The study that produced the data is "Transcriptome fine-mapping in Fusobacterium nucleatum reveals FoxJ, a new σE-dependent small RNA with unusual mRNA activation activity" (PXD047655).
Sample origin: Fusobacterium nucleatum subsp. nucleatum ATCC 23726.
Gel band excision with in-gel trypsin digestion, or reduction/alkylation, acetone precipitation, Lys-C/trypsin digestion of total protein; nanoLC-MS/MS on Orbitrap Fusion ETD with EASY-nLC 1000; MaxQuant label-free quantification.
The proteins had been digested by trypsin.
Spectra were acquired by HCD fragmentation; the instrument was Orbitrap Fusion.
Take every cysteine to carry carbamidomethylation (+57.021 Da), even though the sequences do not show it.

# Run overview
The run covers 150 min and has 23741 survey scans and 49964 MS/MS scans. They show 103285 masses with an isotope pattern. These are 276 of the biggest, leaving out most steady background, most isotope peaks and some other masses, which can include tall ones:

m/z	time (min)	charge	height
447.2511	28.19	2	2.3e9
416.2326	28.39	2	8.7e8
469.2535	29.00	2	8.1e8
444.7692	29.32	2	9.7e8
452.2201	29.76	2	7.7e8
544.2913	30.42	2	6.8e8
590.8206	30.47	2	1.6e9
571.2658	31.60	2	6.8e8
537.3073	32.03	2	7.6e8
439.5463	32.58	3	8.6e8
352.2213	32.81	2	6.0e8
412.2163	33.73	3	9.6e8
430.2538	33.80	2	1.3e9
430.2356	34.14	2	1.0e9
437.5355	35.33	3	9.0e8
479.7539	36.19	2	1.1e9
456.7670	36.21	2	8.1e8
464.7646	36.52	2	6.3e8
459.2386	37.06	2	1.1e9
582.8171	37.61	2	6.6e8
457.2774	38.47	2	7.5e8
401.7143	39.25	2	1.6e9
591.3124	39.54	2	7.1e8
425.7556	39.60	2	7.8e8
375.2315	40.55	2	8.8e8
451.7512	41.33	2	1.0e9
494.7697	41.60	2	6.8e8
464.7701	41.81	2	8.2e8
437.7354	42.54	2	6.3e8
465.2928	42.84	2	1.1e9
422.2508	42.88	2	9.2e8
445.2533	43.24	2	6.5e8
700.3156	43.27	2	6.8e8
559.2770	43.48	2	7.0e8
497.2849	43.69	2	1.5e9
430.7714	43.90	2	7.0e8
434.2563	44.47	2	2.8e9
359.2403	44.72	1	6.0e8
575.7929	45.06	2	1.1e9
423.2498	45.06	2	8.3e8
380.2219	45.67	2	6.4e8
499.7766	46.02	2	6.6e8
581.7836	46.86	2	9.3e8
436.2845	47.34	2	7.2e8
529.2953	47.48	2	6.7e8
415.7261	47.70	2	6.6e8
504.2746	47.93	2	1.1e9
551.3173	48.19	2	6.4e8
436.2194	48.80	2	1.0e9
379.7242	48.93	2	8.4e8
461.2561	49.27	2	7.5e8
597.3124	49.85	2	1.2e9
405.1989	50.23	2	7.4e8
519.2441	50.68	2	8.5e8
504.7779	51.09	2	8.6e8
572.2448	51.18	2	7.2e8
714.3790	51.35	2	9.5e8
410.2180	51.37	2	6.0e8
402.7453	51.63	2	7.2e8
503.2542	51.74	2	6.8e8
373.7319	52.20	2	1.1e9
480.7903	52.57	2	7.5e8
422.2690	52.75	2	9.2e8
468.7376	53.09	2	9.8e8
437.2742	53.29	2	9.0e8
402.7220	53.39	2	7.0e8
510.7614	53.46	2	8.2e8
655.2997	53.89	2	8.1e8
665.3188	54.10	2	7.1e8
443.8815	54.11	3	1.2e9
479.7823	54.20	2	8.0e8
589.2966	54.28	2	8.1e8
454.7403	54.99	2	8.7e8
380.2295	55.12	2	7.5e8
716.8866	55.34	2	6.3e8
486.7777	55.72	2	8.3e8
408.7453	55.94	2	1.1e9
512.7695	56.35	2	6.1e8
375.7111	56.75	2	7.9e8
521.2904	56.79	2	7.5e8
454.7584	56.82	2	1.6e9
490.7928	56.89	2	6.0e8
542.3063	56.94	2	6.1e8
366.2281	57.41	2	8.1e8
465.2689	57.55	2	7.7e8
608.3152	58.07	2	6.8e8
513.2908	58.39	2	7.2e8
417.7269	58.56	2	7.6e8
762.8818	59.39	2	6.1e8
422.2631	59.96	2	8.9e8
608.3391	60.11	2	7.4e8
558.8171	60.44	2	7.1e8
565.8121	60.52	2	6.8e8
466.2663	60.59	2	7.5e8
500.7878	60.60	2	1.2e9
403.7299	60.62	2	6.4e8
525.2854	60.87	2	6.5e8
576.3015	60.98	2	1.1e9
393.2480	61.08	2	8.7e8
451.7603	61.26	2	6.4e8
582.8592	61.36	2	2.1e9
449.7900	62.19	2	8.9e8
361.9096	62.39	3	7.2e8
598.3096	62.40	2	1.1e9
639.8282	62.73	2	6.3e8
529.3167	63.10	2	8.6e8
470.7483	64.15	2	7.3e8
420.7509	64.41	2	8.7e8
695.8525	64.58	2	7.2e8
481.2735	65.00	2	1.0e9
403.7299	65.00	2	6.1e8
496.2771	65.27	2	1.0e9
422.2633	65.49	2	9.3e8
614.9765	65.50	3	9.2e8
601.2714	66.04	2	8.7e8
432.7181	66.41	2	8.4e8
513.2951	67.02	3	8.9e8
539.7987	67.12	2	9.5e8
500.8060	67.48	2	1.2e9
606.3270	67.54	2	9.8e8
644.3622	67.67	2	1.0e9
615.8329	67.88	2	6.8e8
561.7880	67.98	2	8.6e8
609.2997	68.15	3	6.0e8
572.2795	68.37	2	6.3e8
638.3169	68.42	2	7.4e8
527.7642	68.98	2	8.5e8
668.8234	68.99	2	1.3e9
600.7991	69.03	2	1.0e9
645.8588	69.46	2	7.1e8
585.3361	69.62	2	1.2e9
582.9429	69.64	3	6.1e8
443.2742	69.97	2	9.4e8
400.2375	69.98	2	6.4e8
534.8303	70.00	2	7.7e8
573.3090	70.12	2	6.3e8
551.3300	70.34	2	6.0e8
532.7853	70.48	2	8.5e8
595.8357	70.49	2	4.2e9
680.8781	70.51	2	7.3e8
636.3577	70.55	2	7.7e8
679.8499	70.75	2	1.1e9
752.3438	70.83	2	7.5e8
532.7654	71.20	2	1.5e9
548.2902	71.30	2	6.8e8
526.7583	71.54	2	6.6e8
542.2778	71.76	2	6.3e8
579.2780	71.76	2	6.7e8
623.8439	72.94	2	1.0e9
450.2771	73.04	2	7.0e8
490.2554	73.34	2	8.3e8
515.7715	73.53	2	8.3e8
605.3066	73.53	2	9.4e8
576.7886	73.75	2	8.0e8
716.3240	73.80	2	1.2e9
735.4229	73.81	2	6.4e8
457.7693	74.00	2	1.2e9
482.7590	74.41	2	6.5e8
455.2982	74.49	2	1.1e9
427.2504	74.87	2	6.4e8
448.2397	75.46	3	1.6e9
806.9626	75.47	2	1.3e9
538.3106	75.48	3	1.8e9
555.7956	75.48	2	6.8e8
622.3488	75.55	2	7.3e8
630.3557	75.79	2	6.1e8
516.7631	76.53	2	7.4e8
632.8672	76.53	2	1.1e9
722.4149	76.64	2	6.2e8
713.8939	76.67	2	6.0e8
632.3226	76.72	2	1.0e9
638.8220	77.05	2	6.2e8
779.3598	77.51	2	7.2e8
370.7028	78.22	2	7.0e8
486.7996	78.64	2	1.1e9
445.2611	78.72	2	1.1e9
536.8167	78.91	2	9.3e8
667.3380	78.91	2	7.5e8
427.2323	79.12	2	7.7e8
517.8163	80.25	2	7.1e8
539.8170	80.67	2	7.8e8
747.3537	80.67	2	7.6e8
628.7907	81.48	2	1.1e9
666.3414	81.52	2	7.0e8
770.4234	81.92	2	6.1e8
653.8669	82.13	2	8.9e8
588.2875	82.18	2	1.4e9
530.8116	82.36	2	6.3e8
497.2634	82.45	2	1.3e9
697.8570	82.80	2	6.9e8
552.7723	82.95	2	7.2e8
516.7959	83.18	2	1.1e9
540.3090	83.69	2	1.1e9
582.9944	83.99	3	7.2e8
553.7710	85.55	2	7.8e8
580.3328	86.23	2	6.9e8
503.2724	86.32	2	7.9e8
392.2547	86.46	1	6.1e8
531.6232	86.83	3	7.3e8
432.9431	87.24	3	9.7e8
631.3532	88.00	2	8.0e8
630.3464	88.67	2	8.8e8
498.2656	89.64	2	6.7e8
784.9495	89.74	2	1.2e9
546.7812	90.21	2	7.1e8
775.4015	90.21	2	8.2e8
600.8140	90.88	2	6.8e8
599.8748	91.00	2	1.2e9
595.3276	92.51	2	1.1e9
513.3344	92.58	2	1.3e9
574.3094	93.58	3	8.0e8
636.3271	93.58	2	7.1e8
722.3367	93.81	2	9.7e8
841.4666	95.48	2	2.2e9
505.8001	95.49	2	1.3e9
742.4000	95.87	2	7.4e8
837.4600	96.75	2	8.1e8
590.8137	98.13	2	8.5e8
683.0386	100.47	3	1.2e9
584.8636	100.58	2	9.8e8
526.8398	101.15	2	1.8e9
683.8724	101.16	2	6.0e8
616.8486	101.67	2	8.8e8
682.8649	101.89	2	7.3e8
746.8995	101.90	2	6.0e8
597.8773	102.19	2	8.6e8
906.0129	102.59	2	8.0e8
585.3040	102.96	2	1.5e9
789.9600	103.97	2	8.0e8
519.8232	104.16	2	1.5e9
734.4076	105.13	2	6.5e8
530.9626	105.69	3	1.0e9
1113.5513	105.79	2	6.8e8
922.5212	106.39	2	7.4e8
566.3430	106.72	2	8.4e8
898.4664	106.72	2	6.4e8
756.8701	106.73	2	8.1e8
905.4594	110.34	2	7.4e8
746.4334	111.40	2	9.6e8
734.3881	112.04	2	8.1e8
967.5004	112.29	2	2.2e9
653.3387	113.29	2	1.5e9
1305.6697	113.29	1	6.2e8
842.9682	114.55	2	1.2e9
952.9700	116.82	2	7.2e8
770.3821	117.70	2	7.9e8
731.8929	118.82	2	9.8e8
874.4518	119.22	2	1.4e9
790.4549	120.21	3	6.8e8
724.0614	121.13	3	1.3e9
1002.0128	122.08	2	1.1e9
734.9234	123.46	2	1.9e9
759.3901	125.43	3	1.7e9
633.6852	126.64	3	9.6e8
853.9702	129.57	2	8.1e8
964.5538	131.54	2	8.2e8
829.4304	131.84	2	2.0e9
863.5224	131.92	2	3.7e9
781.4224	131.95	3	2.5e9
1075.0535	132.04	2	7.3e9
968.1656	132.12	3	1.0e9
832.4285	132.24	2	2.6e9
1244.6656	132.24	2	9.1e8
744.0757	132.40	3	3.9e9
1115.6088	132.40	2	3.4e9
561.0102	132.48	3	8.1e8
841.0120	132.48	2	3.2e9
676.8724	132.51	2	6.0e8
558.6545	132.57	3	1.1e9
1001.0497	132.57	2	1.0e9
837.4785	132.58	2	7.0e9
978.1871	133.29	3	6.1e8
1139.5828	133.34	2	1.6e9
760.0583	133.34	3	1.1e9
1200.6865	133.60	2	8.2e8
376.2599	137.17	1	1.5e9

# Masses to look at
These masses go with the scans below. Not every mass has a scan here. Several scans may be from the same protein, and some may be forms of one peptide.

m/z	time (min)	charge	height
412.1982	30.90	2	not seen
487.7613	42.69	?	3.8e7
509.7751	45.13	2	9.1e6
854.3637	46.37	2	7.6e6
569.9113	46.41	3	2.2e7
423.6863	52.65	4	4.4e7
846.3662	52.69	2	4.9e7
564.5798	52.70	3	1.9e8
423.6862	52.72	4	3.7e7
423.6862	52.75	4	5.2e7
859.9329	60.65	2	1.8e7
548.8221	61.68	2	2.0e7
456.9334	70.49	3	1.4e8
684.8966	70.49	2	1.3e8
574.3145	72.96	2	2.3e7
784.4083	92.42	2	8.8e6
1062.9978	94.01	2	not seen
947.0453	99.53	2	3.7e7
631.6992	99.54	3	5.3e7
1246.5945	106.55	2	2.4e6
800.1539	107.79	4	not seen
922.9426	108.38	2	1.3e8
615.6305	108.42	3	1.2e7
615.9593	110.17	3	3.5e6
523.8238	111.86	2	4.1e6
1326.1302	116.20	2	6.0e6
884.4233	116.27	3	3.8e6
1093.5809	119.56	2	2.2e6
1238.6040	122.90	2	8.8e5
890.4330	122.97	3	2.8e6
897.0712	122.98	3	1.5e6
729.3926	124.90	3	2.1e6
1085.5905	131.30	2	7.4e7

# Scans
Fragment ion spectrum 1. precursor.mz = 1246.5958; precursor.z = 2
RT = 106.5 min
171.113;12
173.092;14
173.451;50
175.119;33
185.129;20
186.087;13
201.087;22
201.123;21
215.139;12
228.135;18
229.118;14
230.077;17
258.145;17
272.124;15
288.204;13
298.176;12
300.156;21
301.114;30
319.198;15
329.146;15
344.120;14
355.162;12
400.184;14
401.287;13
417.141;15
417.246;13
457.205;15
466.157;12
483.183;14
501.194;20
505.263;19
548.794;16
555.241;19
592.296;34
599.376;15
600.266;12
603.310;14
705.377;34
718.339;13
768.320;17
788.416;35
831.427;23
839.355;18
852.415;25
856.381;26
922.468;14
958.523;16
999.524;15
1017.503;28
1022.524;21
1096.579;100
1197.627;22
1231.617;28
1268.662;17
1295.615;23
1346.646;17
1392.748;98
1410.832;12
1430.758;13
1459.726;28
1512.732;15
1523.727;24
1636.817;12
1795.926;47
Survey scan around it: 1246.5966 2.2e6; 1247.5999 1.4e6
Assignment: AEANDVANAILDGTDAVM[Oxidation]LSGETAK
Certainty: 0.50
Not ruled out: AEANDVANAIIDGTDAVM[Oxidation]LSGETAK 0.50
Mass alone cannot separate the I and L versions.
Protein: Pyruvate kinase (pyk, D5RFQ4)
What each peak is, taking the likeliest candidate:
- y8-CH4SO+, 788.416
- y7+, 705.377
- y6+, 592.296
- int(AND), 301.114
- y15-CH4SO+, 1459.726
- y13-CH4SO+, 1231.617
- b9+, 856.381
- y8+, 852.415
- y15+, 1523.727
- y13+, 1295.615
- b2+, 201.087
- y10+, 1022.524
- y2-NH3+, 201.123
- b5+, 501.194
- y5+, 505.263
- b9-NH3+, 839.355
- int(LSG), 258.145
- y14-CH4SO+, 1346.646
- b8-NH3+, 768.320
- y10-CH4SO+, 958.523
- y3+, 319.198
- b3+, 272.124
- int(NDV), 329.146
- b5-H2O+, 483.183
- a2+, 173.092
- int(ANDV), 400.184
- b6+, 600.266
- y16+, 1636.817

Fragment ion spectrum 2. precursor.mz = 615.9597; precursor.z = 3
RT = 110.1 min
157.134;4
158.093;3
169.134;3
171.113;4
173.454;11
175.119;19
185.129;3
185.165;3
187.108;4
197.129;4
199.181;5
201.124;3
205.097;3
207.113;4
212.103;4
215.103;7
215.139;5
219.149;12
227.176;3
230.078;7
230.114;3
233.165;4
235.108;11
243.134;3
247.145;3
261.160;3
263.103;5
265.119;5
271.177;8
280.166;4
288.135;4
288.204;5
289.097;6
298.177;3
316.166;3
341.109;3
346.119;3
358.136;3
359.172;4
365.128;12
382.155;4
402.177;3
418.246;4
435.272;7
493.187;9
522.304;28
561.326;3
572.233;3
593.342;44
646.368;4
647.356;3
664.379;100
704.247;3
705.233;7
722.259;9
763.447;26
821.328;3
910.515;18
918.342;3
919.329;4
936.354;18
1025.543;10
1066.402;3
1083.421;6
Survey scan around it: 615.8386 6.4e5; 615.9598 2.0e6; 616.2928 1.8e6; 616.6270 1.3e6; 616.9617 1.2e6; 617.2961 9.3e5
Assignment: FGCQNN[Deamidated]VDFVAASFIR
Certainty: 0.65
Not ruled out: FGCQN[Deamidated]NVDFVAASFIR 0.30
Same sequence; the site is what is uncertain.
Protein: Pyruvate kinase (pyk, D5RFQ4)
What each peak is, taking the likeliest candidate:
- y6+, 664.379
- y5+, 593.342
- y4+, 522.304
- y7+, 763.447
- y1+, 175.119
- b8+, 936.354
- y8+, 910.515
- int(FV-CO), 219.149
- b3+, 365.128
- int(SF), 235.108
- y9+, 1025.543
- b6+, 722.259
- b4+, 493.187
- y2-NH3+, 271.177
- int(NN[Deamidated]), 230.078
- y3+, 435.272
- b6-NH3+, 705.233
- int(N[Deamidated]V), 215.103
- int(CQ), 289.097
- b9+, 1083.421
- y2+, 288.204
- int(DF), 263.103
- int(AAS-H2O), 212.103
- int(VA), 171.113
- y6-H2O+, 646.368
- b8-NH3+, 919.329
- int(SF-CO), 207.113
- int(FI-CO), 233.165
- int(N[Deamidated]V-CO), 187.108
- y3-NH3+, 418.246
- b7+, 821.328
- int(FV), 247.145
- b8-H2O+, 918.342
- y6-NH3+, 647.356
- int(QNN[Deamidated]), 358.136
- y1-NH3+, 158.093
- int(GCQ), 346.119
- b9-NH3+, 1066.402
- b6-H2O+, 704.247
- b2+, 205.097
- int(AAS), 230.114
- int(FI), 261.160

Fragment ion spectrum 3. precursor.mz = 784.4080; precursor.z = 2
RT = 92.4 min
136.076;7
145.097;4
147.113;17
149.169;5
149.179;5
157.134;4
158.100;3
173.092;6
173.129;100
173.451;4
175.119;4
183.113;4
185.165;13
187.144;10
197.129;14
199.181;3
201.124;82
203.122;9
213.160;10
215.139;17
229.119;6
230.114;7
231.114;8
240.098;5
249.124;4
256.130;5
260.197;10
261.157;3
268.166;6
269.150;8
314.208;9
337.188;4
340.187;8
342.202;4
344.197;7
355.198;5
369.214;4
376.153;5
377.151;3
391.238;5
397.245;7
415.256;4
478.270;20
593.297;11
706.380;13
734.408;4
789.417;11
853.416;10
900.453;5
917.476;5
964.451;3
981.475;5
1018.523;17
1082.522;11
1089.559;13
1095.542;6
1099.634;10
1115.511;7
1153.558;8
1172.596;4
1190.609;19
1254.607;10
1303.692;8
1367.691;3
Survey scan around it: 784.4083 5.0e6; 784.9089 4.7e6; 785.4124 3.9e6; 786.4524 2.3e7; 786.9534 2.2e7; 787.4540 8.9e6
Assignment: TVITATQM[Oxidation]LDSMIK
Certainty: 0.99
Protein: Pyruvate kinase (pyk, D5RFQ4)
What each peak is:
- a2+, 173.129
- b2+, 201.124
- y4+, 478.270
- y11-CH4SO+, 1190.609
- int(IT), 215.139
- y1+, 147.113
- y9-CH4SO+, 1018.523
- int(IT-H2O), 197.129
- y10-CH4SO+, 1089.559
- int(VI-CO), 185.165
- y6+, 706.380
- y5+, 593.297
- y9+, 1082.522
- y7-CH4SO+, 789.417
- int(IT-CO), 187.144
- y11+, 1254.607
- int(VI), 213.160
- y2+, 260.197
- y7+, 853.416
- b3+, 314.208
- y10+, 1153.558
- y12-CH4SO+, 1303.692
- b4-H2O+, 397.245
- int(TQ), 230.114
- int(TA), 173.092
- int(LD), 229.119
- y8-CH4SO+, 917.476
- y8+, 981.475
- int(M[Oxidation]LD), 376.153
- y3+, 391.238
- int(TA-CO), 145.097
- b2-H2O+, 183.113
- b4+, 415.256
- y8-NH3+, 964.451
- y12+, 1367.691
- int(TQM[Oxidation]), 377.151

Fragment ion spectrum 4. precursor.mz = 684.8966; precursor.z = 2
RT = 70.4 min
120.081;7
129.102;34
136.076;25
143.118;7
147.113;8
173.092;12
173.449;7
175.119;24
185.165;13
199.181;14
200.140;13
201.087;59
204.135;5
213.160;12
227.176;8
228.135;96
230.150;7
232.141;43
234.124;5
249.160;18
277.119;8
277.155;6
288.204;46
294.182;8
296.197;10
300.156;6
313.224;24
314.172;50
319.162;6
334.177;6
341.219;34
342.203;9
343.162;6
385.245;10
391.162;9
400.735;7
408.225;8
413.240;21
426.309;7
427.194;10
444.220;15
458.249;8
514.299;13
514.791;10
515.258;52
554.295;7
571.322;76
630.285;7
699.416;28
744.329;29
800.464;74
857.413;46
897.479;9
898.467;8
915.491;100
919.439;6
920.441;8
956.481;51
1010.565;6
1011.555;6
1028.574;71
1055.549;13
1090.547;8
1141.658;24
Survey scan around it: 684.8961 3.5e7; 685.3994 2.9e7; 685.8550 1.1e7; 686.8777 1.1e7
Assignment: GGILLDTKGPEIR
Certainty: 0.50
Not ruled out: GGLLLDTKGPEIR 0.50
Mass alone cannot separate the I and L versions.
Protein: Pyruvate kinase (pyk, D5RFQ4)
What each peak is, taking the likeliest candidate:
- y8+, 915.491
- b3+, 228.135
- y5+, 571.322
- y7+, 800.464
- y9+, 1028.574
- y2+, 288.204
- b4+, 341.219
- y6+, 699.416
- a4+, 313.224
- y10+, 1141.658
- y1+, 175.119
- int(IL-CO), 199.181
- a3+, 200.140
- y4+, 514.299
- y9++, 514.791
- y8-H2O+, 897.479
- int(LLD), 342.203
- y8++, 458.249
- y8-NH3+, 898.467
- int(IL), 227.176
- y7++, 400.735
- int(TK), 230.150
- y5-NH3+, 554.295
- y9-H2O+, 1010.565
- y9-NH3+, 1011.555

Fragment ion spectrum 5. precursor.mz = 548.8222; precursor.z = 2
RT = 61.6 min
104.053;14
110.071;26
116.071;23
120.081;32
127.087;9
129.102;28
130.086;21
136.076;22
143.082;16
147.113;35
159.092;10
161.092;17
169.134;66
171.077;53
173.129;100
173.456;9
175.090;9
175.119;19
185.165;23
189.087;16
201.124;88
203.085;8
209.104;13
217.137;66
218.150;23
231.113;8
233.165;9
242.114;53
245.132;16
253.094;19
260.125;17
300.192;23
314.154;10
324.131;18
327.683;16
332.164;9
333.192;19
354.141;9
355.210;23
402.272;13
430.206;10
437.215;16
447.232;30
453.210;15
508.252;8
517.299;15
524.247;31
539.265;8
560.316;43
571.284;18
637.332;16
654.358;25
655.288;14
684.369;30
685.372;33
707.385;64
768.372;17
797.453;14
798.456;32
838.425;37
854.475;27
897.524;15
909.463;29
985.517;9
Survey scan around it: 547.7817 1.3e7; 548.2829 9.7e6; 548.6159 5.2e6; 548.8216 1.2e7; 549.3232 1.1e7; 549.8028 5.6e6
Assignment: SLVILTDHAK
Certainty: 0.99
Protein: Transcriptional regulator, MarR family (HMPREF0397_1266, D5RDI1)
What each peak is:
- a2+, 173.129
- b2+, 201.124
- y1+, 147.113
- y6+, 684.369
- y1-H2O+, 129.102
- imm H, 110.071
- y3+, 355.210
- y2+, 218.150
- b3+, 300.192
- y1-NH3+, 130.086
- y5+, 571.284
- int(DHA), 324.131
- y4-NH3+, 453.210
- y7+, 797.453
- int(TDH), 354.141
Likely interfering peptide: STAMFINSAR/2 at m/z 549.27, with y1+ 175.119, b2+ 189.087, b3+ 260.125, y3+ 333.192, y4+ 447.232, y5+ 560.316, y6+ 707.385, y7+ 838.425, y8+ 909.463

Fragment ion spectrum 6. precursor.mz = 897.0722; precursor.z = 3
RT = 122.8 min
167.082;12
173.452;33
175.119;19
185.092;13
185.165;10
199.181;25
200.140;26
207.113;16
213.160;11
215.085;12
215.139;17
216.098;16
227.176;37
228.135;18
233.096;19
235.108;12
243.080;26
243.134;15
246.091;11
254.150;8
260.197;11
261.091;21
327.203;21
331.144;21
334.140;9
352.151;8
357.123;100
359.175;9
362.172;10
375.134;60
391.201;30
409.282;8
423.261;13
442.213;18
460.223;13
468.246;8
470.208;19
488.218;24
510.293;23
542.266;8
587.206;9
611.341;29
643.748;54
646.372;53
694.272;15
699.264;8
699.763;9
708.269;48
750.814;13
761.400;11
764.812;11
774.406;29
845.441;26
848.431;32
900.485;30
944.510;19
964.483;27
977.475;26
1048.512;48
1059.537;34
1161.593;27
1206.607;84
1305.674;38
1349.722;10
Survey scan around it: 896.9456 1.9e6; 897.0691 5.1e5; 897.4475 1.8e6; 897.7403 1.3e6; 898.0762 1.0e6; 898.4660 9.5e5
Assignment: IESQEGLDNFDEILAESDGIMVAR and a calcium ion in place of two protons (+37.947 Da), position not fixed by the fragments
Certainty: 0.40
Protein: Pyruvate kinase (pyk, D5RFQ4), if the peptide is right
What each peak is:
- y6+, 646.372
- y10+, 1048.512
- y8+, 848.431
- y11+, 1161.593
- y9+, 977.475
- y1+, 175.119
- a2+, 215.139
- b2+, 243.134
- y7+, 761.400

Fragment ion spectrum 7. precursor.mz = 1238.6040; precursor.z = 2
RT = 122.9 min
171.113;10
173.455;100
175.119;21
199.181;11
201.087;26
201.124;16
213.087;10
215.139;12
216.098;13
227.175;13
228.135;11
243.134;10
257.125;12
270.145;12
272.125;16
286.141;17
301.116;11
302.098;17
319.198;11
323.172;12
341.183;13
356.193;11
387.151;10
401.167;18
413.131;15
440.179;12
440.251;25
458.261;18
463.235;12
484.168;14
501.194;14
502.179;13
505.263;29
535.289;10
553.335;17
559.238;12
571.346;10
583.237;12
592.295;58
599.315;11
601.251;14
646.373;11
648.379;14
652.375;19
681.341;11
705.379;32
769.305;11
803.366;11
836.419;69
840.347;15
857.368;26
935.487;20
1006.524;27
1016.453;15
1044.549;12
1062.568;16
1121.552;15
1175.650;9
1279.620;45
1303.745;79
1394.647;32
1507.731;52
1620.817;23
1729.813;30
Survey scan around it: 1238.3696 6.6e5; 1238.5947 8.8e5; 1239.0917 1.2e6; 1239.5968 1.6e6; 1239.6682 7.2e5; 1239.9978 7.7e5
Assignment: AEANDVANAILDGTDAVMLSGETAK
Certainty: 0.50
Not ruled out: AEANDVANAIIDGTDAVMLSGETAK 0.50
Mass alone cannot separate the I and L versions.
Protein: Pyruvate kinase (pyk, D5RFQ4)
What each peak is, taking the likeliest candidate:
- y8+, 836.419
- y6+, 592.295
- y15+, 1507.731
- y13+, 1279.620
- y7+, 705.379
- y14+, 1394.647
- y5+, 505.263
- y10+, 1006.524
- b2+, 201.087
- y16+, 1620.817
- y9+, 935.487
- int(DVA), 286.141
- b3+, 272.125
- y2-NH3+, 201.124
- y11+, 1121.552
- b5+, 501.194
- b5-NH3+, 484.168
- b6-NH3+, 583.237
- int(ANA), 257.125
- int(AND), 301.116
- y3+, 319.198
- int(VANA), 356.193

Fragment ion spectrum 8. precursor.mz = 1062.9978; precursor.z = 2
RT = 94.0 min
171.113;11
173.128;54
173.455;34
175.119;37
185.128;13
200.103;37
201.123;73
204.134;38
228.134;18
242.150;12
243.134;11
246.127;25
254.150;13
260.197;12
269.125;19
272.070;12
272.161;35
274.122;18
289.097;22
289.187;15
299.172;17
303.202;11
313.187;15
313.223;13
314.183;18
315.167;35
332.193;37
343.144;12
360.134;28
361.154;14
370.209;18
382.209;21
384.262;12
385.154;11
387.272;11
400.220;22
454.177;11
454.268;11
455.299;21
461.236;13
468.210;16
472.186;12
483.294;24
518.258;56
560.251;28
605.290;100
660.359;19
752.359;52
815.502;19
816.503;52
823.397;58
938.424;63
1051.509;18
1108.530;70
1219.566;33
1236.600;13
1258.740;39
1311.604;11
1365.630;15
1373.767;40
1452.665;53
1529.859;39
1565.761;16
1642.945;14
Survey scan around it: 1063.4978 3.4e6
Assignment: SLAQCISEQGIDAFSGEQGK
Certainty: 0.99
Protein: Transcriptional regulator, MarR family (HMPREF0397_1266, D5RDI1)
What each peak is:
- y6+, 605.290
- b2+, 201.123
- y11+, 1108.530
- y9+, 938.424
- y8+, 823.397
- y5+, 518.258
- a2+, 173.128
- y14+, 1452.665
- y7+, 752.359
- y2+, 204.134
- int(AQ), 200.103
- y3+, 332.193
- b3+, 272.161
- y3-NH3+, 315.167
- y12-NH3+, 1219.566
- b5+, 560.251
- int(AQC), 360.134
- int(CI-CO), 246.127
- b4+, 400.220
- int(QC), 289.097
- b4-H2O+, 382.209
- int(CI), 274.122
- y10+, 1051.509
- y3-H2O+, 314.183
- int(QGI), 299.172
- y15+, 1565.761
- int(LAQ), 313.187
- y13+, 1365.630
- int(CIS), 361.154
- y12+, 1236.600
- b3-H2O+, 254.150
- y4+, 461.236
- int(LA), 185.128
- int(CIS-H2O), 343.144
- int(GI), 171.113

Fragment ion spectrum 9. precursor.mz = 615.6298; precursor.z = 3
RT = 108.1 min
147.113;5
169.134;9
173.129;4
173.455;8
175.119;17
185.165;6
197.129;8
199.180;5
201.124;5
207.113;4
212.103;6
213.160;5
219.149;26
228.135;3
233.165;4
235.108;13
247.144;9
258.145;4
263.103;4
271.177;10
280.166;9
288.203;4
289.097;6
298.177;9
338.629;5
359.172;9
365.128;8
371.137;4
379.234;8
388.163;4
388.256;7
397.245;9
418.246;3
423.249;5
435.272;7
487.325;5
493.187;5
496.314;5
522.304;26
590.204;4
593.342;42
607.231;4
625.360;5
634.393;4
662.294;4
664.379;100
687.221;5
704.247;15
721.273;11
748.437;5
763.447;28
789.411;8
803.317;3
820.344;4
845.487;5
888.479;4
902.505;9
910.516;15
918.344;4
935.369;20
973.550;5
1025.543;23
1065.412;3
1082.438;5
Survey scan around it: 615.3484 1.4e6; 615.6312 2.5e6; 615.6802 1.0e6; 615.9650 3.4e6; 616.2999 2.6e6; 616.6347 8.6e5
Assignment: FGCQNNVDFVAASFIR
Certainty: 0.99
Protein: Pyruvate kinase (pyk, D5RFQ4)
What each peak is:
- y6+, 664.379
- y5+, 593.342
- y7+, 763.447
- y4+, 522.304
- y9+, 1025.543
- b8+, 935.369
- y1+, 175.119
- y8+, 910.516
- b6-NH3+, 704.247
- int(SF), 235.108
- b6+, 721.273
- y2-NH3+, 271.177
- b3+, 365.128
- y3+, 435.272
- int(CQ), 289.097
- b9+, 1082.438
- b4+, 493.187
- int(DF), 263.103
- y2+, 288.203
- b5+, 607.231
- b7+, 820.344
- b8-NH3+, 918.344
- int(SF-CO), 207.113
- b5-NH3+, 590.204
- y3-NH3+, 418.246
- b9-NH3+, 1065.412
- b7-NH3+, 803.317
Likely interfering peptide: FVPVTVVEAGPNFVLQK/3 at m/z 615.35, with y1+ 147.113, b2+ 247.144, y3+ 388.256, y4+ 487.325, y5+ 634.393, y6+ 748.437, y7+ 845.487, y8+ 902.505, y9+ 973.550

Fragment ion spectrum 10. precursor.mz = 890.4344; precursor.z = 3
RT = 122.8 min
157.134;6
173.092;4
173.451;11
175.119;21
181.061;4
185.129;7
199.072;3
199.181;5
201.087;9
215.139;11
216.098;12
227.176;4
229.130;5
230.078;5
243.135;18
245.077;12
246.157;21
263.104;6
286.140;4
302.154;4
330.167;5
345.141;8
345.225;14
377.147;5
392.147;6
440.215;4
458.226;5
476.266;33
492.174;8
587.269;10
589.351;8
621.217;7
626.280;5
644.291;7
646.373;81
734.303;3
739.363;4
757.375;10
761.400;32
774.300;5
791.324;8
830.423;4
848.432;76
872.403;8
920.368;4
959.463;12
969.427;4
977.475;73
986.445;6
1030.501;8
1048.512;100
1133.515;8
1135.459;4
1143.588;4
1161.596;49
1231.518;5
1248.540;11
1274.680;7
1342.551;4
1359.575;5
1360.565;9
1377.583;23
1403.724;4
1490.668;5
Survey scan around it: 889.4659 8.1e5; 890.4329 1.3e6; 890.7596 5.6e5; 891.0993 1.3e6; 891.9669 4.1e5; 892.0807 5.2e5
Assignment: IESQEGLN[Deamidated]NFDEILEASDGIM[Oxidation]VAR via the M+2 peak
Certainty: 0.80
Not ruled out: IESQEGLNN[Deamidated]FDEILEASDGIM[Oxidation]VAR via the M+2 peak 0.10
Protein: a variant or close relative of Pyruvate kinase (pyk, D5RFQ4)
What each peak is, taking the likeliest candidate:
- b12+, 1377.583
- y1+, 175.119
- y2+, 246.157
- b2+, 243.135
- y3+, 345.225
- b11+, 1248.540
- a2+, 215.139
- b5+, 587.269
- b7+, 757.375
- b12-NH3+, 1360.565
- b8+, 872.403
- b10+, 1133.515
- int(N[Deamidated]NFD), 492.174
- int(ESQ), 345.141
- b6+, 644.291
- b9+, 986.445
- int(FDE), 392.147
- b12-H2O+, 1359.575
- b13+, 1490.668
- y2-NH3+, 229.130
- int(N[Deamidated]NF), 377.147
- b4+, 458.226
- b6-H2O+, 626.280
- b11-NH3+, 1231.518
- b3+, 330.167
- b9-NH3+, 969.427
- b4-H2O+, 440.215
- b7-H2O+, 739.363
- int(GLN[Deamidated]), 286.140

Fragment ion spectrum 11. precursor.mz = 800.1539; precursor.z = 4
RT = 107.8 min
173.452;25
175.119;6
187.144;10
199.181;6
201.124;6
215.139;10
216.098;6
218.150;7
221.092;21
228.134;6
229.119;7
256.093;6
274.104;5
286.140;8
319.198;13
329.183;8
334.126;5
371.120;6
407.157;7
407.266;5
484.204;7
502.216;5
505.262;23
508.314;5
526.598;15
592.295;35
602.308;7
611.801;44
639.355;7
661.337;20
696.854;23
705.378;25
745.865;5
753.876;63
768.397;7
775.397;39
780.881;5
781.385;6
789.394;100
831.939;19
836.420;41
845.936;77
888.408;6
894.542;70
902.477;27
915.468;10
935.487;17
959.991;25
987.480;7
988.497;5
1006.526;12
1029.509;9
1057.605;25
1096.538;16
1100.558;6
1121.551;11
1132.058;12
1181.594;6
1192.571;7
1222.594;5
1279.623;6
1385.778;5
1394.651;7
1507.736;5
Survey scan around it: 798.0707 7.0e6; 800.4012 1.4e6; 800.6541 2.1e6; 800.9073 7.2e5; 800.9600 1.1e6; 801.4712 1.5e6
Assignment: NPRPTRAEANDVANAILDGTDAVMLSGETAK
Certainty: 0.50
Not ruled out: NPRPTRAEANDVANAIIDGTDAVMLSGETAK 0.50
Mass alone cannot separate the I and L versions.
Protein: Pyruvate kinase (pyk, D5RFQ4)
What each peak is, taking the likeliest candidate:
- b15++, 789.394
- b16++, 845.936
- b14++, 753.876
- b11++, 611.801
- y8+, 836.420
- y6+, 592.295
- b17++, 902.477
- b18++, 959.991
- y7+, 705.378
- y5+, 505.262
- b13++, 696.854
- b12++, 661.337
- y9+, 935.487
- b21++, 1096.538
- b15+++, 526.598
- y3+, 319.198
- b22++, 1132.058
- y10+, 1006.526
- y11+, 1121.551
- int(DVA), 286.140
- int(LD), 229.119
- y2+, 218.150
- y14+, 1394.651
- b15-NH3++ 13C, 781.385
- y2-NH3+, 201.124
- y13+, 1279.623
- int(DGT-H2O), 256.093
- b23++, 1181.594
- b15-NH3++, 780.881
- int(DGT), 274.104
- b19++, 988.497
- y15+, 1507.736
- b11+, 1222.594

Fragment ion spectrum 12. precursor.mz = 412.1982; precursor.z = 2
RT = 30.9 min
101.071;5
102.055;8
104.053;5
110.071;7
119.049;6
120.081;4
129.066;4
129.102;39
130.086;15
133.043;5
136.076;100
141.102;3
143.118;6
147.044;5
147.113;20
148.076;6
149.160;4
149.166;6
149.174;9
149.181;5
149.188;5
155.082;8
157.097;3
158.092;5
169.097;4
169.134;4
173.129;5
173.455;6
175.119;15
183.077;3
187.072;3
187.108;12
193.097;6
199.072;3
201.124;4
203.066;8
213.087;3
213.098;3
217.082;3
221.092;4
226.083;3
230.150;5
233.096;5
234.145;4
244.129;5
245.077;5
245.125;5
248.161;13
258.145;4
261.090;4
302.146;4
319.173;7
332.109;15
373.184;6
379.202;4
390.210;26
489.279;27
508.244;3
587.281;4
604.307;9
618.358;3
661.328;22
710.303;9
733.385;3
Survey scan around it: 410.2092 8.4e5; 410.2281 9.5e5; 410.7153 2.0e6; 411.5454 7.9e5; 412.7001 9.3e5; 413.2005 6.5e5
Assignment: ISDEMTK
Certainty: 0.90
Protein: Transcriptional regulator, MarR family (HMPREF0397_1266, D5RDI1)
What each peak is:
- y1-H2O+, 129.102
- y1+, 147.113
- y1-NH3+, 130.086
- y2+, 248.161
- y6+, 710.303
- imm E, 102.055
- y2-H2O+, 230.150
- a2+, 173.129
- imm M, 104.053
- y3+, 379.202
- b2+, 201.124
- y4+, 508.244

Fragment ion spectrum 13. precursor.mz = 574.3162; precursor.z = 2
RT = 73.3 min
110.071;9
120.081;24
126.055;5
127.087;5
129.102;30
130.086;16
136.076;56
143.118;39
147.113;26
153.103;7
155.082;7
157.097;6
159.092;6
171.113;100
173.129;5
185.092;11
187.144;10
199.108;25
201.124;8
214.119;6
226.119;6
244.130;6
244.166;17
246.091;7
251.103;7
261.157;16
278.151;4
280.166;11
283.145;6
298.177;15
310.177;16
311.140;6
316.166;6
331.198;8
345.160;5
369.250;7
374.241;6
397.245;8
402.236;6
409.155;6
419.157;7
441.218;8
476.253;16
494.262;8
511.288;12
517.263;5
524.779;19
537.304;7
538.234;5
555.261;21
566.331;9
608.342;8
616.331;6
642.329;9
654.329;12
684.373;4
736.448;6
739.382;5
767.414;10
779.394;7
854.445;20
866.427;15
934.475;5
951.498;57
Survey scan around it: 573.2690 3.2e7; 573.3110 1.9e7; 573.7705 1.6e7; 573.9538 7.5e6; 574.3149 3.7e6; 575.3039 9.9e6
Assignment: GVIPYVDASPK via the M+2 peak
Certainty: 0.99
Protein: a variant or close relative of Pyruvate kinase (pyk, D5RFQ4)
What each peak is:
- imm Y, 136.076
- a2+, 129.102
- y1+, 147.113
- y2+, 244.166
- y1-NH3+, 130.086
- y3+, 331.198
- y7+, 779.394
- b2+, 157.097
- y6+, 616.331
- y4+, 402.236
- y5+, 517.263

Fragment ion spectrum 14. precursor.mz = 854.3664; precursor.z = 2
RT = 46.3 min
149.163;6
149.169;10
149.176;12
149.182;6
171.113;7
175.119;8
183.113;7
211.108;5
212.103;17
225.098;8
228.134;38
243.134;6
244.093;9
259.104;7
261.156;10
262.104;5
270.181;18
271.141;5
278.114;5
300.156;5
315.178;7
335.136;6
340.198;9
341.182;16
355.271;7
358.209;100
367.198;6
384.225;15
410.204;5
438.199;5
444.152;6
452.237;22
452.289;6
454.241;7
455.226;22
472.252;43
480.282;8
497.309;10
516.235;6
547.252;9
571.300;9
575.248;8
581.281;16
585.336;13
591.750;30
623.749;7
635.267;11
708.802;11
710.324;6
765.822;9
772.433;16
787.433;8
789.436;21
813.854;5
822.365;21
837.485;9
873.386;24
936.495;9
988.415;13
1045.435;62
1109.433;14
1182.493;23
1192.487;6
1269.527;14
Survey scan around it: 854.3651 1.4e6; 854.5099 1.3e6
Assignment: LNFSHGDYEEHGM[Oxidation]R
Certainty: 0.90
Protein: Pyruvate kinase (pyk, D5RFQ4)
What each peak is:
- b9-H2O+, 1045.435
- b2+, 228.134
- y10-CH4SO++, 591.750
- y7-CH4SO+, 873.386
- y10-CH4SO+, 1182.493
- y4-CH4SO+, 452.237
- parent-CH4SO++, 822.365
- b5-H2O+, 581.281
- y11-CH4SO+, 1269.527
- y9+, 1109.433
- y8-CH4SO+, 988.415
- y1+, 175.119
- y3-CH4SO+, 315.178
- y10++, 623.749
- y4+, 516.235
- y6-CH4SO+, 710.324
- b10+, 1192.487
- b2-NH3+, 211.108

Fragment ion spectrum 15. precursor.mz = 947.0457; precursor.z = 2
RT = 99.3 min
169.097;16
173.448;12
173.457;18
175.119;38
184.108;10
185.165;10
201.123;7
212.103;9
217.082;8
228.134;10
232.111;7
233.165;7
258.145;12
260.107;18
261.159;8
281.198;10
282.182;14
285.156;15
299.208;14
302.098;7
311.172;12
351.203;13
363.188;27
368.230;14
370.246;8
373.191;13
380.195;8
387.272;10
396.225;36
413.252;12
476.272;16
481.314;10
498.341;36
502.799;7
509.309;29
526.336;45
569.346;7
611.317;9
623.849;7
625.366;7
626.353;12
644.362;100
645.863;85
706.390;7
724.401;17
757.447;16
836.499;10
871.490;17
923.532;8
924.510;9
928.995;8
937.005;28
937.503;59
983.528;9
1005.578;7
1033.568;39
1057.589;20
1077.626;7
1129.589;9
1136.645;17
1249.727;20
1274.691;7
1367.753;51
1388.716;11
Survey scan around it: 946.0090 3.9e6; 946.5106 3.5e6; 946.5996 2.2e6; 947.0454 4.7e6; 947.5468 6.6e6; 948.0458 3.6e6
Assignment: KGINLPNVSVNLPALSEK
Certainty: 0.99
Protein: Pyruvate kinase (pyk, D5RFQ4)
What each peak is:
- y6+, 644.362
- y13+, 1367.753
- b5+, 526.336
- b4-NH3+, 396.225
- a5+, 498.341
- b5-NH3+, 509.309
- y3+, 363.188
- b12+, 1249.727
- y10+, 1057.589
- y8+, 871.490
- b11+, 1136.645
- y4+, 476.272
- b2-NH3+, 169.097
- y7+, 757.447
- int(GIN), 285.156
- b3-NH3+, 282.182
- b3+, 299.208
- y2-H2O+, 258.145
- int(PNV), 311.172
- b4+, 413.252
- y6-H2O+, 626.353
- b8+, 836.499
- b3-H2O+, 281.198
- int(IN), 228.134
- int(PN-CO), 184.108
- int(PN), 212.103
- int(PNVSVN), 611.317
- int(SE), 217.082
- b9+, 923.532
- b10-H2O++, 502.799
- b12++, 625.366
- int(LS), 201.123
- b10-NH3+, 1005.578

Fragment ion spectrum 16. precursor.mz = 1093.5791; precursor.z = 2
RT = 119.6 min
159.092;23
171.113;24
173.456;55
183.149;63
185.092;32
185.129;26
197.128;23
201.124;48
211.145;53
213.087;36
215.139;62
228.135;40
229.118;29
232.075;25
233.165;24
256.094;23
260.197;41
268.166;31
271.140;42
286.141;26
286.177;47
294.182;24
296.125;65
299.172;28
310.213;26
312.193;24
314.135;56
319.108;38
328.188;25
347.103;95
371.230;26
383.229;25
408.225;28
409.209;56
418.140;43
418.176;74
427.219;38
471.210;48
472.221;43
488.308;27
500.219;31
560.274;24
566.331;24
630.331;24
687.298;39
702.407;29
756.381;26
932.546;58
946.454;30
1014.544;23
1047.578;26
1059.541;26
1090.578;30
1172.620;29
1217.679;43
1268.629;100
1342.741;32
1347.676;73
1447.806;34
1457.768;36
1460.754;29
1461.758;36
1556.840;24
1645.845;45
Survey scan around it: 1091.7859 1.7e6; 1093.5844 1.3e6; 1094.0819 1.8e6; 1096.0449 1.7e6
Assignment: VGNM[Oxidation]VLVDDGLLELDVVEIK
Certainty: 0.90
Protein: Pyruvate kinase (pyk, D5RFQ4)
What each peak is:
- b4+, 418.176
- b3+, 271.140
- y2+, 260.197
- y13+, 1457.768
- y12+, 1342.741
- b5-NH3+, 500.219
- y6+, 702.407
- y4+, 488.308
- y3-H2O+, 371.230
- b6+, 630.331
- y14+, 1556.840
- b6-CH4SO+, 566.331

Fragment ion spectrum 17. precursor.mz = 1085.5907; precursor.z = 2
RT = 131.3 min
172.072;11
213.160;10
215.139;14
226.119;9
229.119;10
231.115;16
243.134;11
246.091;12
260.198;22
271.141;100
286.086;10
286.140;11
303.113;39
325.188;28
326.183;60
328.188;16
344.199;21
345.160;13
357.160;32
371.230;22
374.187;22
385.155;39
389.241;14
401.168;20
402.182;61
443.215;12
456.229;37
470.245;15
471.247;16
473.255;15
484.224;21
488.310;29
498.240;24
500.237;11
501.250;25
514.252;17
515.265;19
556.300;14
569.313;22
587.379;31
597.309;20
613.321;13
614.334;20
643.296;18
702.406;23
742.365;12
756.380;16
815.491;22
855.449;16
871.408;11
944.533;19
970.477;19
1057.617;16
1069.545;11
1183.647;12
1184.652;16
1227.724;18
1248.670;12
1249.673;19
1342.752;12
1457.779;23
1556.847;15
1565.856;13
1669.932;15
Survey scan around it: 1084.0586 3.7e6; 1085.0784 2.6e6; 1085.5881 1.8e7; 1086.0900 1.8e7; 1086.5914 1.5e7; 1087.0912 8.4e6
Against scan 16, the neutral mass is about 15.98 Da lighter. The peaks in common include scan 16's b3+, y2+, y4+, y6+, y12+, y13+ and y14+.
Assignment: VGNMVLVDDGLLELDVVEIK
Certainty: 0.99
Protein: Pyruvate kinase (pyk, D5RFQ4)
What each peak is:
- b3+, 271.141
- b4+, 402.182
- int(GNM), 303.113
- b4-NH3+, 385.155
- y5+, 587.379
- y4+, 488.310
- b5+, 501.250
- y13+, 1457.779
- y6+, 702.406
- y2+, 260.198
- a4+, 374.187
- y3-H2O+, 371.230
- y7+, 815.491
- b5-NH3+, 484.224
- int(MVL), 344.199
- b6-NH3+, 597.309
- b6+, 614.334
- int(DDGL), 401.168
- y8+, 944.533
- y11+, 1227.724
- y9+, 1057.617
- int(LELD), 471.247
- int(MV), 231.115
- int(LVD), 328.188
- y15+, 1669.932
- a5+, 473.255
- y14+, 1556.847
- int(LE-CO), 215.139
- y3+, 389.241
- int(NMV), 345.160
- int(NM), 246.091
- int(LVDD), 443.215
- y12+, 1342.752
- int(GN), 172.072
- int(DGL), 286.140
- int(LE), 243.134
- int(VL), 213.160
- int(LD), 229.119

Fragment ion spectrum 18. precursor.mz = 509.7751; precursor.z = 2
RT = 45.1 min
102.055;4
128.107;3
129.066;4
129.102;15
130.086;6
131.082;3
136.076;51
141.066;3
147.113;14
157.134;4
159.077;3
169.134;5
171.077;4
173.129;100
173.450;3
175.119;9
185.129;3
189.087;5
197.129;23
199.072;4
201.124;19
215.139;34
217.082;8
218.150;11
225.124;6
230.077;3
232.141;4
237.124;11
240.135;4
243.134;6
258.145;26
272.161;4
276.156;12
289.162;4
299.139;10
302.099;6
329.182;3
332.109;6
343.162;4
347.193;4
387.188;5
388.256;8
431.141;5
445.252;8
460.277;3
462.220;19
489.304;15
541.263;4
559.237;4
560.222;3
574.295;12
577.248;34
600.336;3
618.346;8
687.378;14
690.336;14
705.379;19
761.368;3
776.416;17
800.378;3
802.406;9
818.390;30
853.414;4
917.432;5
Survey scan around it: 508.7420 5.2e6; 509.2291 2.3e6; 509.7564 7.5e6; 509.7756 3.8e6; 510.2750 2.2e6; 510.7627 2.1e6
Assignment: ELASETGLAK
Certainty: 0.99
Protein: Transcriptional regulator, MarR family (HMPREF0397_1266, D5RDI1)
What each peak is:
- a2+, 215.139
- y7+, 705.379
- y2-NH3+, 201.124
- y8+, 776.416
- y5+, 489.304
- y1-H2O+, 129.102
- y1+, 147.113
- y2+, 218.150
- y9++, 445.252
- y6+, 618.346
- y4+, 388.256
- b2+, 243.134
- y1-NH3+, 130.086
- b2-H2O+, 225.124
- int(LAS), 272.161
- a1+, 102.055
- y6-H2O+, 600.336

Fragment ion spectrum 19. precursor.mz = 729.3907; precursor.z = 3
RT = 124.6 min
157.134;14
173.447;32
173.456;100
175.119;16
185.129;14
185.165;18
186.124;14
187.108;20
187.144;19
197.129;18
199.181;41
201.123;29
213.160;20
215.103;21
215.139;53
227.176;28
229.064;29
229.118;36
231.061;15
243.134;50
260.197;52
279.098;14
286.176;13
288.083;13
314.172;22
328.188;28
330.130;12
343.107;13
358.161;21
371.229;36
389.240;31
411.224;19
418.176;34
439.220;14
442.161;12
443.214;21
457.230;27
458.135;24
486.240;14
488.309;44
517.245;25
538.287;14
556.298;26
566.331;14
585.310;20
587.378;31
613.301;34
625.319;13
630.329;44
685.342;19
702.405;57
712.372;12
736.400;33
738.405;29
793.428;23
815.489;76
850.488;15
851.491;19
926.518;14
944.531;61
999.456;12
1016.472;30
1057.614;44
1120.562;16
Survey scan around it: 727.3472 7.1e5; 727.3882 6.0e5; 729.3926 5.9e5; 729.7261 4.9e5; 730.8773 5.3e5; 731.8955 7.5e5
The same neutral mass as scan 16, in a different charge state, but 5 min later. Recurring here: that scan's b4+, b6+, y2+, y4+ and y6+.
Assignment: VGNM[Oxidation]VLVDDGLLELDVVEIK
Certainty: 0.99
Protein: Pyruvate kinase (pyk, D5RFQ4)
What each peak is:
- y7+, 815.489
- y8+, 944.531
- y6+, 702.405
- y2+, 260.197
- y9+, 1057.614
- y4+, 488.309
- b6+, 630.329
- y3-H2O+, 371.229
- b4+, 418.176
- b6-NH3+, 613.301
- y5+, 587.378
- y3+, 389.240
- b10+, 1016.472
- int(LVD), 328.188
- int(ELDV), 457.230
- b5+, 517.245
- int(DVV), 314.172
- int(ELD), 358.161
- int(LVDD), 443.214
- b6-CH4SO+, 566.331
- y8-H2O+, 926.518
- int(DDG), 288.083
- int(VDD), 330.130
- b7-NH3+, 712.372
- b10-NH3+, 999.456

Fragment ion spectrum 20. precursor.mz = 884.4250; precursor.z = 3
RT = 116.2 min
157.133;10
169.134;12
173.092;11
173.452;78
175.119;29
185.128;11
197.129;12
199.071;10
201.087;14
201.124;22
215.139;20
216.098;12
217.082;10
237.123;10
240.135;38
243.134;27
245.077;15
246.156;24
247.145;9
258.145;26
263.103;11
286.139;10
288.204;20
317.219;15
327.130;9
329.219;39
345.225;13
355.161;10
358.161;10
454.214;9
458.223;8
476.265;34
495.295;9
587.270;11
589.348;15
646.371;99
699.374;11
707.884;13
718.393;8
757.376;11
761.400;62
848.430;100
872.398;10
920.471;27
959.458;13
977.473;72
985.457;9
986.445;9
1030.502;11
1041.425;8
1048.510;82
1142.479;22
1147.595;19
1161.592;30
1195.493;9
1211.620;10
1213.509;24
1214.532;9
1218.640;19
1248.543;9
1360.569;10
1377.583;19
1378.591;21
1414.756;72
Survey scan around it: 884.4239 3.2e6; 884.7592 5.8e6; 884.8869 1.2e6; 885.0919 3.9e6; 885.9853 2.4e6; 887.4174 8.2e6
Assignment: IESQEGLDNFDEILAESDGIMVAR
Certainty: 0.99
Protein: Pyruvate kinase (pyk, D5RFQ4)
What each peak is:
- y8+, 848.430
- y6+, 646.371
- y10+, 1048.510
- y9+, 977.473
- y7+, 761.400
- y4+, 476.265
- y11+, 1161.592
- y1+, 175.119
- b2+, 243.134
- y2+, 246.156
- b12+ 13C, 1378.591
- a2+, 215.139
- b12+, 1377.583
- int(DE), 245.077
- y5+, 589.348
- int(AE), 201.087
- y9-H2O+, 959.458
- y3+, 345.225
- int(SQ), 216.098
- b7+, 757.376
- int(FD), 263.103
- y10-H2O+, 1030.502
- int(AE-CO), 173.092
- int(LA), 185.128
- b5+, 587.270
- int(GLD), 286.139
- int(ES-H2O), 199.071
- b8+, 872.398
- int(DEI), 358.161
- int(ES), 217.082
- int(LA-CO), 157.133
- b9+, 986.445
- b11+, 1248.543
- b4+, 458.223

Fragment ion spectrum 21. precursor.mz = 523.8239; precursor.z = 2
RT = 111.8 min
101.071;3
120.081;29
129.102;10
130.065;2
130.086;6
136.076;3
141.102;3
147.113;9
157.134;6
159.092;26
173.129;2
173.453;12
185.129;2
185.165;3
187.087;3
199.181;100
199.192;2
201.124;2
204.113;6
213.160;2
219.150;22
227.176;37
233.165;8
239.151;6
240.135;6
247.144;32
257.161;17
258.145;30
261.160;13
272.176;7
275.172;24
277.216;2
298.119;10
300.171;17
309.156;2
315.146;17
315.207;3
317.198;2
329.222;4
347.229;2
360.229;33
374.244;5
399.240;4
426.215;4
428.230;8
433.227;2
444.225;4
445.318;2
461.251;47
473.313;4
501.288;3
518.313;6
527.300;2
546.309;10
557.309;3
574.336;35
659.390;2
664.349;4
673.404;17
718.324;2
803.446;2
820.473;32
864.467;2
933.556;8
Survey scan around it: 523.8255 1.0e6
Assignment: ILFVLWQK
Certainty: 0.99
Protein: Transcriptional regulator, MarR family (HMPREF0397_1266, D5RDI1)
What each peak is:
- a2+, 199.181
- y3+, 461.251
- b2+, 227.176
- y4+, 574.336
- int(LFV), 360.229
- int(FV), 247.144
- y6+, 820.473
- y2-NH3+, 258.145
- imm F, 120.081
- imm W, 159.092
- y2+, 275.172
- int(FV-CO), 219.150
- int(LW), 300.171
- int(WQ), 315.146
- y5+, 673.404
- y2-H2O+, 257.161
- int(LF), 261.160
- y1-H2O+, 129.102
- int(FVLW), 546.309
- y1+, 147.113
- int(LWQ), 428.230
- y7+, 933.556
- int(LF-CO), 233.165
- int(LW-CO), 272.176
- y1-NH3+, 130.086
- b3+, 374.244
- b4+, 473.313
- y3-NH3+, 444.225
- int(VLW), 399.240
- int(VL-CO), 185.165
- y4-NH3+, 557.309
- imm Q, 101.071
- int(VL), 213.160
- y6-NH3+, 803.446
- int(VLWQ), 527.300
- a4+, 445.318

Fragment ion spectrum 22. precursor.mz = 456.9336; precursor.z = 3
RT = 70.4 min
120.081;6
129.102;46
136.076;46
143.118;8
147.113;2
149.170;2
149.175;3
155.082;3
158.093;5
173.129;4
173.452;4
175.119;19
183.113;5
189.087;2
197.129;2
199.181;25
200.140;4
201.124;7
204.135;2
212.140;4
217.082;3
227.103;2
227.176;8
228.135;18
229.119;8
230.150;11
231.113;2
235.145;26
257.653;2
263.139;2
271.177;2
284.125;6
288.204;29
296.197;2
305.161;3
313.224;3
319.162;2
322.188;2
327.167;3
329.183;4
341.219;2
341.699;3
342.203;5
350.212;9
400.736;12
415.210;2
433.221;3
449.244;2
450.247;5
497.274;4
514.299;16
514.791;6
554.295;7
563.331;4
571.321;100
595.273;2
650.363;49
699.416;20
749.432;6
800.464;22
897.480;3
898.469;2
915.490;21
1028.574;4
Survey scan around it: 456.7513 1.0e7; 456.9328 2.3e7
Assignment: GGILLDTKGPEIR
Certainty: 0.50
Not ruled out: GGLLLDTKGPEIR 0.50
Mass alone cannot separate the I and L versions.
Protein: Pyruvate kinase (pyk, D5RFQ4)
What each peak is, taking the likeliest candidate:
- y5+, 571.321
- y2+, 288.204
- int(IL-CO), 199.181
- y7+, 800.464
- y8+, 915.490
- y6+, 699.416
- y1+, 175.119
- b3+, 228.135
- y4+, 514.299
- y7++, 400.736
- int(TK), 230.150
- y6++, 350.212
- int(LD), 229.119
- int(IL), 227.176
- y5-NH3+, 554.295
- int(LD-CO), 201.124
- int(GPE), 284.125
- y9++, 514.791
- int(LLD), 342.203
- y1-NH3+, 158.093
- y9+, 1028.574
- a3+, 200.140
- int(TK-H2O), 212.140
- y4-NH3+, 497.274
- int(DT), 217.082
- a4+, 313.224
- y8-H2O+, 897.480
- y6-NH3++, 341.699
- int(GP), 155.082
- int(DT-CO), 189.087
- y4++, 257.653
- y8-H2O++, 449.244
- y2-NH3+, 271.177
- y8-NH3+, 898.469
- int(PE), 227.103
- b4+, 341.219

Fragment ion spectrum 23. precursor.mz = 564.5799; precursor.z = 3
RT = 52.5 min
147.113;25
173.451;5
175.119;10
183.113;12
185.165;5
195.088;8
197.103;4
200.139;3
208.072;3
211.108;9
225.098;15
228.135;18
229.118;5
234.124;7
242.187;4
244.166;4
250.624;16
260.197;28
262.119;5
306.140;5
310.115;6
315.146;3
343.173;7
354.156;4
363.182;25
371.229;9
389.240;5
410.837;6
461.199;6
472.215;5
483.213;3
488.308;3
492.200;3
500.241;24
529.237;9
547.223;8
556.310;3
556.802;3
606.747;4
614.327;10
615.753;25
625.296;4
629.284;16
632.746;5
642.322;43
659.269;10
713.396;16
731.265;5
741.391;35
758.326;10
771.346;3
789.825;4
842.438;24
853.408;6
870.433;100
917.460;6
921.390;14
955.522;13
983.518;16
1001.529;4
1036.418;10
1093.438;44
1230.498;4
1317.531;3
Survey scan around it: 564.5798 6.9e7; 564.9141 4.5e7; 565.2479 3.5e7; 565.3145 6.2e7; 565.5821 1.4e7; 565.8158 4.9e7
Relative to scan 14, the neutral mass is about 16.00 Da lighter. Recurring here: that scan's b2+ and y1+. Shifted by that mass, divided by the ion's charge: that scan's y4+ to 500.241, y9+ to 1093.438, y10++ to 615.753.
Assignment: LNFSHGDYEEHGMR
Certainty: 0.99
Protein: Pyruvate kinase (pyk, D5RFQ4)
What each peak is:
- y9+, 1093.438
- y10++, 615.753
- y3+, 363.182
- y4+, 500.241
- b2+, 228.135
- y5+, 629.284
- y4++, 250.624
- y7+, 921.390
- y6+, 758.326
- y11++, 659.269
- y8+, 1036.418
- y1+, 175.119
- b2-NH3+, 211.108
- y9++, 547.223
- int(HGD), 310.115
- y7++, 461.199
- y5-H2O++, 306.140
- y10+, 1230.498
- y10-H2O++, 606.747
- y13++, 789.825
- a2+, 200.139
- y5++, 315.146
- y4-NH3+, 483.213
- y11+, 1317.531
- b7+, 771.346
Likely interfering peptide: RADEGIVELK/2 at m/z 565.32, with y1+ 147.113, y2+ 260.197, b3+ 343.173, y3+ 389.240, b4+ 472.215, y4+ 488.308, b5+ 529.237, b6+ 642.322, b7+ 741.391, b8+ 870.433, b9+ 983.518

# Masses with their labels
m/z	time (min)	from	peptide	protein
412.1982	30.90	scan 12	ISDEMTK	Transcriptional regulator, MarR family (D5RDI1)
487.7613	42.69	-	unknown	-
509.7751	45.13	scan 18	ELASETGLAK	Transcriptional regulator, MarR family (D5RDI1)
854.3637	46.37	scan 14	LNFSHGDYEEHGM[Oxidation]R	pyk
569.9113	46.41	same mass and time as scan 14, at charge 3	LNFSHGDYEEHGM[Oxidation]R	pyk
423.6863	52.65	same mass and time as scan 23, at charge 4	LNFSHGDYEEHGMR	pyk
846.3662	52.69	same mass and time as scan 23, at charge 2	LNFSHGDYEEHGMR	pyk
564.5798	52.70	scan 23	LNFSHGDYEEHGMR	pyk
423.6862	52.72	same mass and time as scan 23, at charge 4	LNFSHGDYEEHGMR	pyk
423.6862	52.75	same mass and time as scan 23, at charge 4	LNFSHGDYEEHGMR	pyk
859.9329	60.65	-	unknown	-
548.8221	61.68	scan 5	SLVILTDHAK	Transcriptional regulator, MarR family (D5RDI1)
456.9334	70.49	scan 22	GGILLDTKGPEIR (I or L uncertain)	pyk
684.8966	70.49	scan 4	GGILLDTKGPEIR (I or L uncertain)	pyk
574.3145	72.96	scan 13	GVIPYVDASPK via the M+2 peak	a variant or close relative of pyk
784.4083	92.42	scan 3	TVITATQM[Oxidation]LDSMIK	pyk
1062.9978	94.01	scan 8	SLAQCISEQGIDAFSGEQGK	Transcriptional regulator, MarR family (D5RDI1)
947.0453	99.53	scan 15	KGINLPNVSVNLPALSEK	pyk
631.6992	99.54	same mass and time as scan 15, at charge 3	KGINLPNVSVNLPALSEK	pyk
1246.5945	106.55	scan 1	AEANDVANAILDGTDAVM[Oxidation]LSGETAK (I or L uncertain)	pyk
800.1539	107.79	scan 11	NPRPTRAEANDVANAILDGTDAVMLSGETAK (I or L uncertain)	pyk
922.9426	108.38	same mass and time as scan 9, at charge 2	FGCQNNVDFVAASFIR	pyk
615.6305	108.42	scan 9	FGCQNNVDFVAASFIR	pyk
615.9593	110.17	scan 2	FGCQNN[Deamidated]VDFVAASFIR (site uncertain)	pyk
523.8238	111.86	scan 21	ILFVLWQK	Transcriptional regulator, MarR family (D5RDI1)
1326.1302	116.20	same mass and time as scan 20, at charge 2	IESQEGLDNFDEILAESDGIMVAR	pyk
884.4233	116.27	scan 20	IESQEGLDNFDEILAESDGIMVAR	pyk
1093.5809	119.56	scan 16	VGNM[Oxidation]VLVDDGLLELDVVEIK	pyk
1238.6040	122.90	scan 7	AEANDVANAILDGTDAVMLSGETAK (I or L uncertain)	pyk
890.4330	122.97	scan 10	IESQEGLN[Deamidated]NFDEILEASDGIM[Oxidation]VAR via the M+2 peak (uncertain)	a variant or close relative of pyk
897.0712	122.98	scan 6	IESQEGLDNFDEILAESDGIMVAR, carrying a calcium ion in place of two protons (+37.947 Da) at an undetermined site (only a guess)	pyk, if the peptide is right
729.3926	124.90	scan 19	VGNM[Oxidation]VLVDDGLLELDVVEIK	pyk
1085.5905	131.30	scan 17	VGNMVLVDDGLLELDVVEIK	pyk

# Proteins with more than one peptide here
- Scans 1, 2, 3, 4, 7, 9, 10, 11, 13, 14, 15, 16, 17, 19, 20, 22 and 23: 11 peptides of Pyruvate kinase (pyk, D5RFQ4) or of its close relatives. Scan 6 may belong here too.
- Scans 5, 8, 12, 18 and 21: 5 peptides of Transcriptional regulator, MarR family (HMPREF0397_1266, D5RDI1). These scans cover residues 19-46, 53-62, 90-99 and 108-114 of its 160 residues.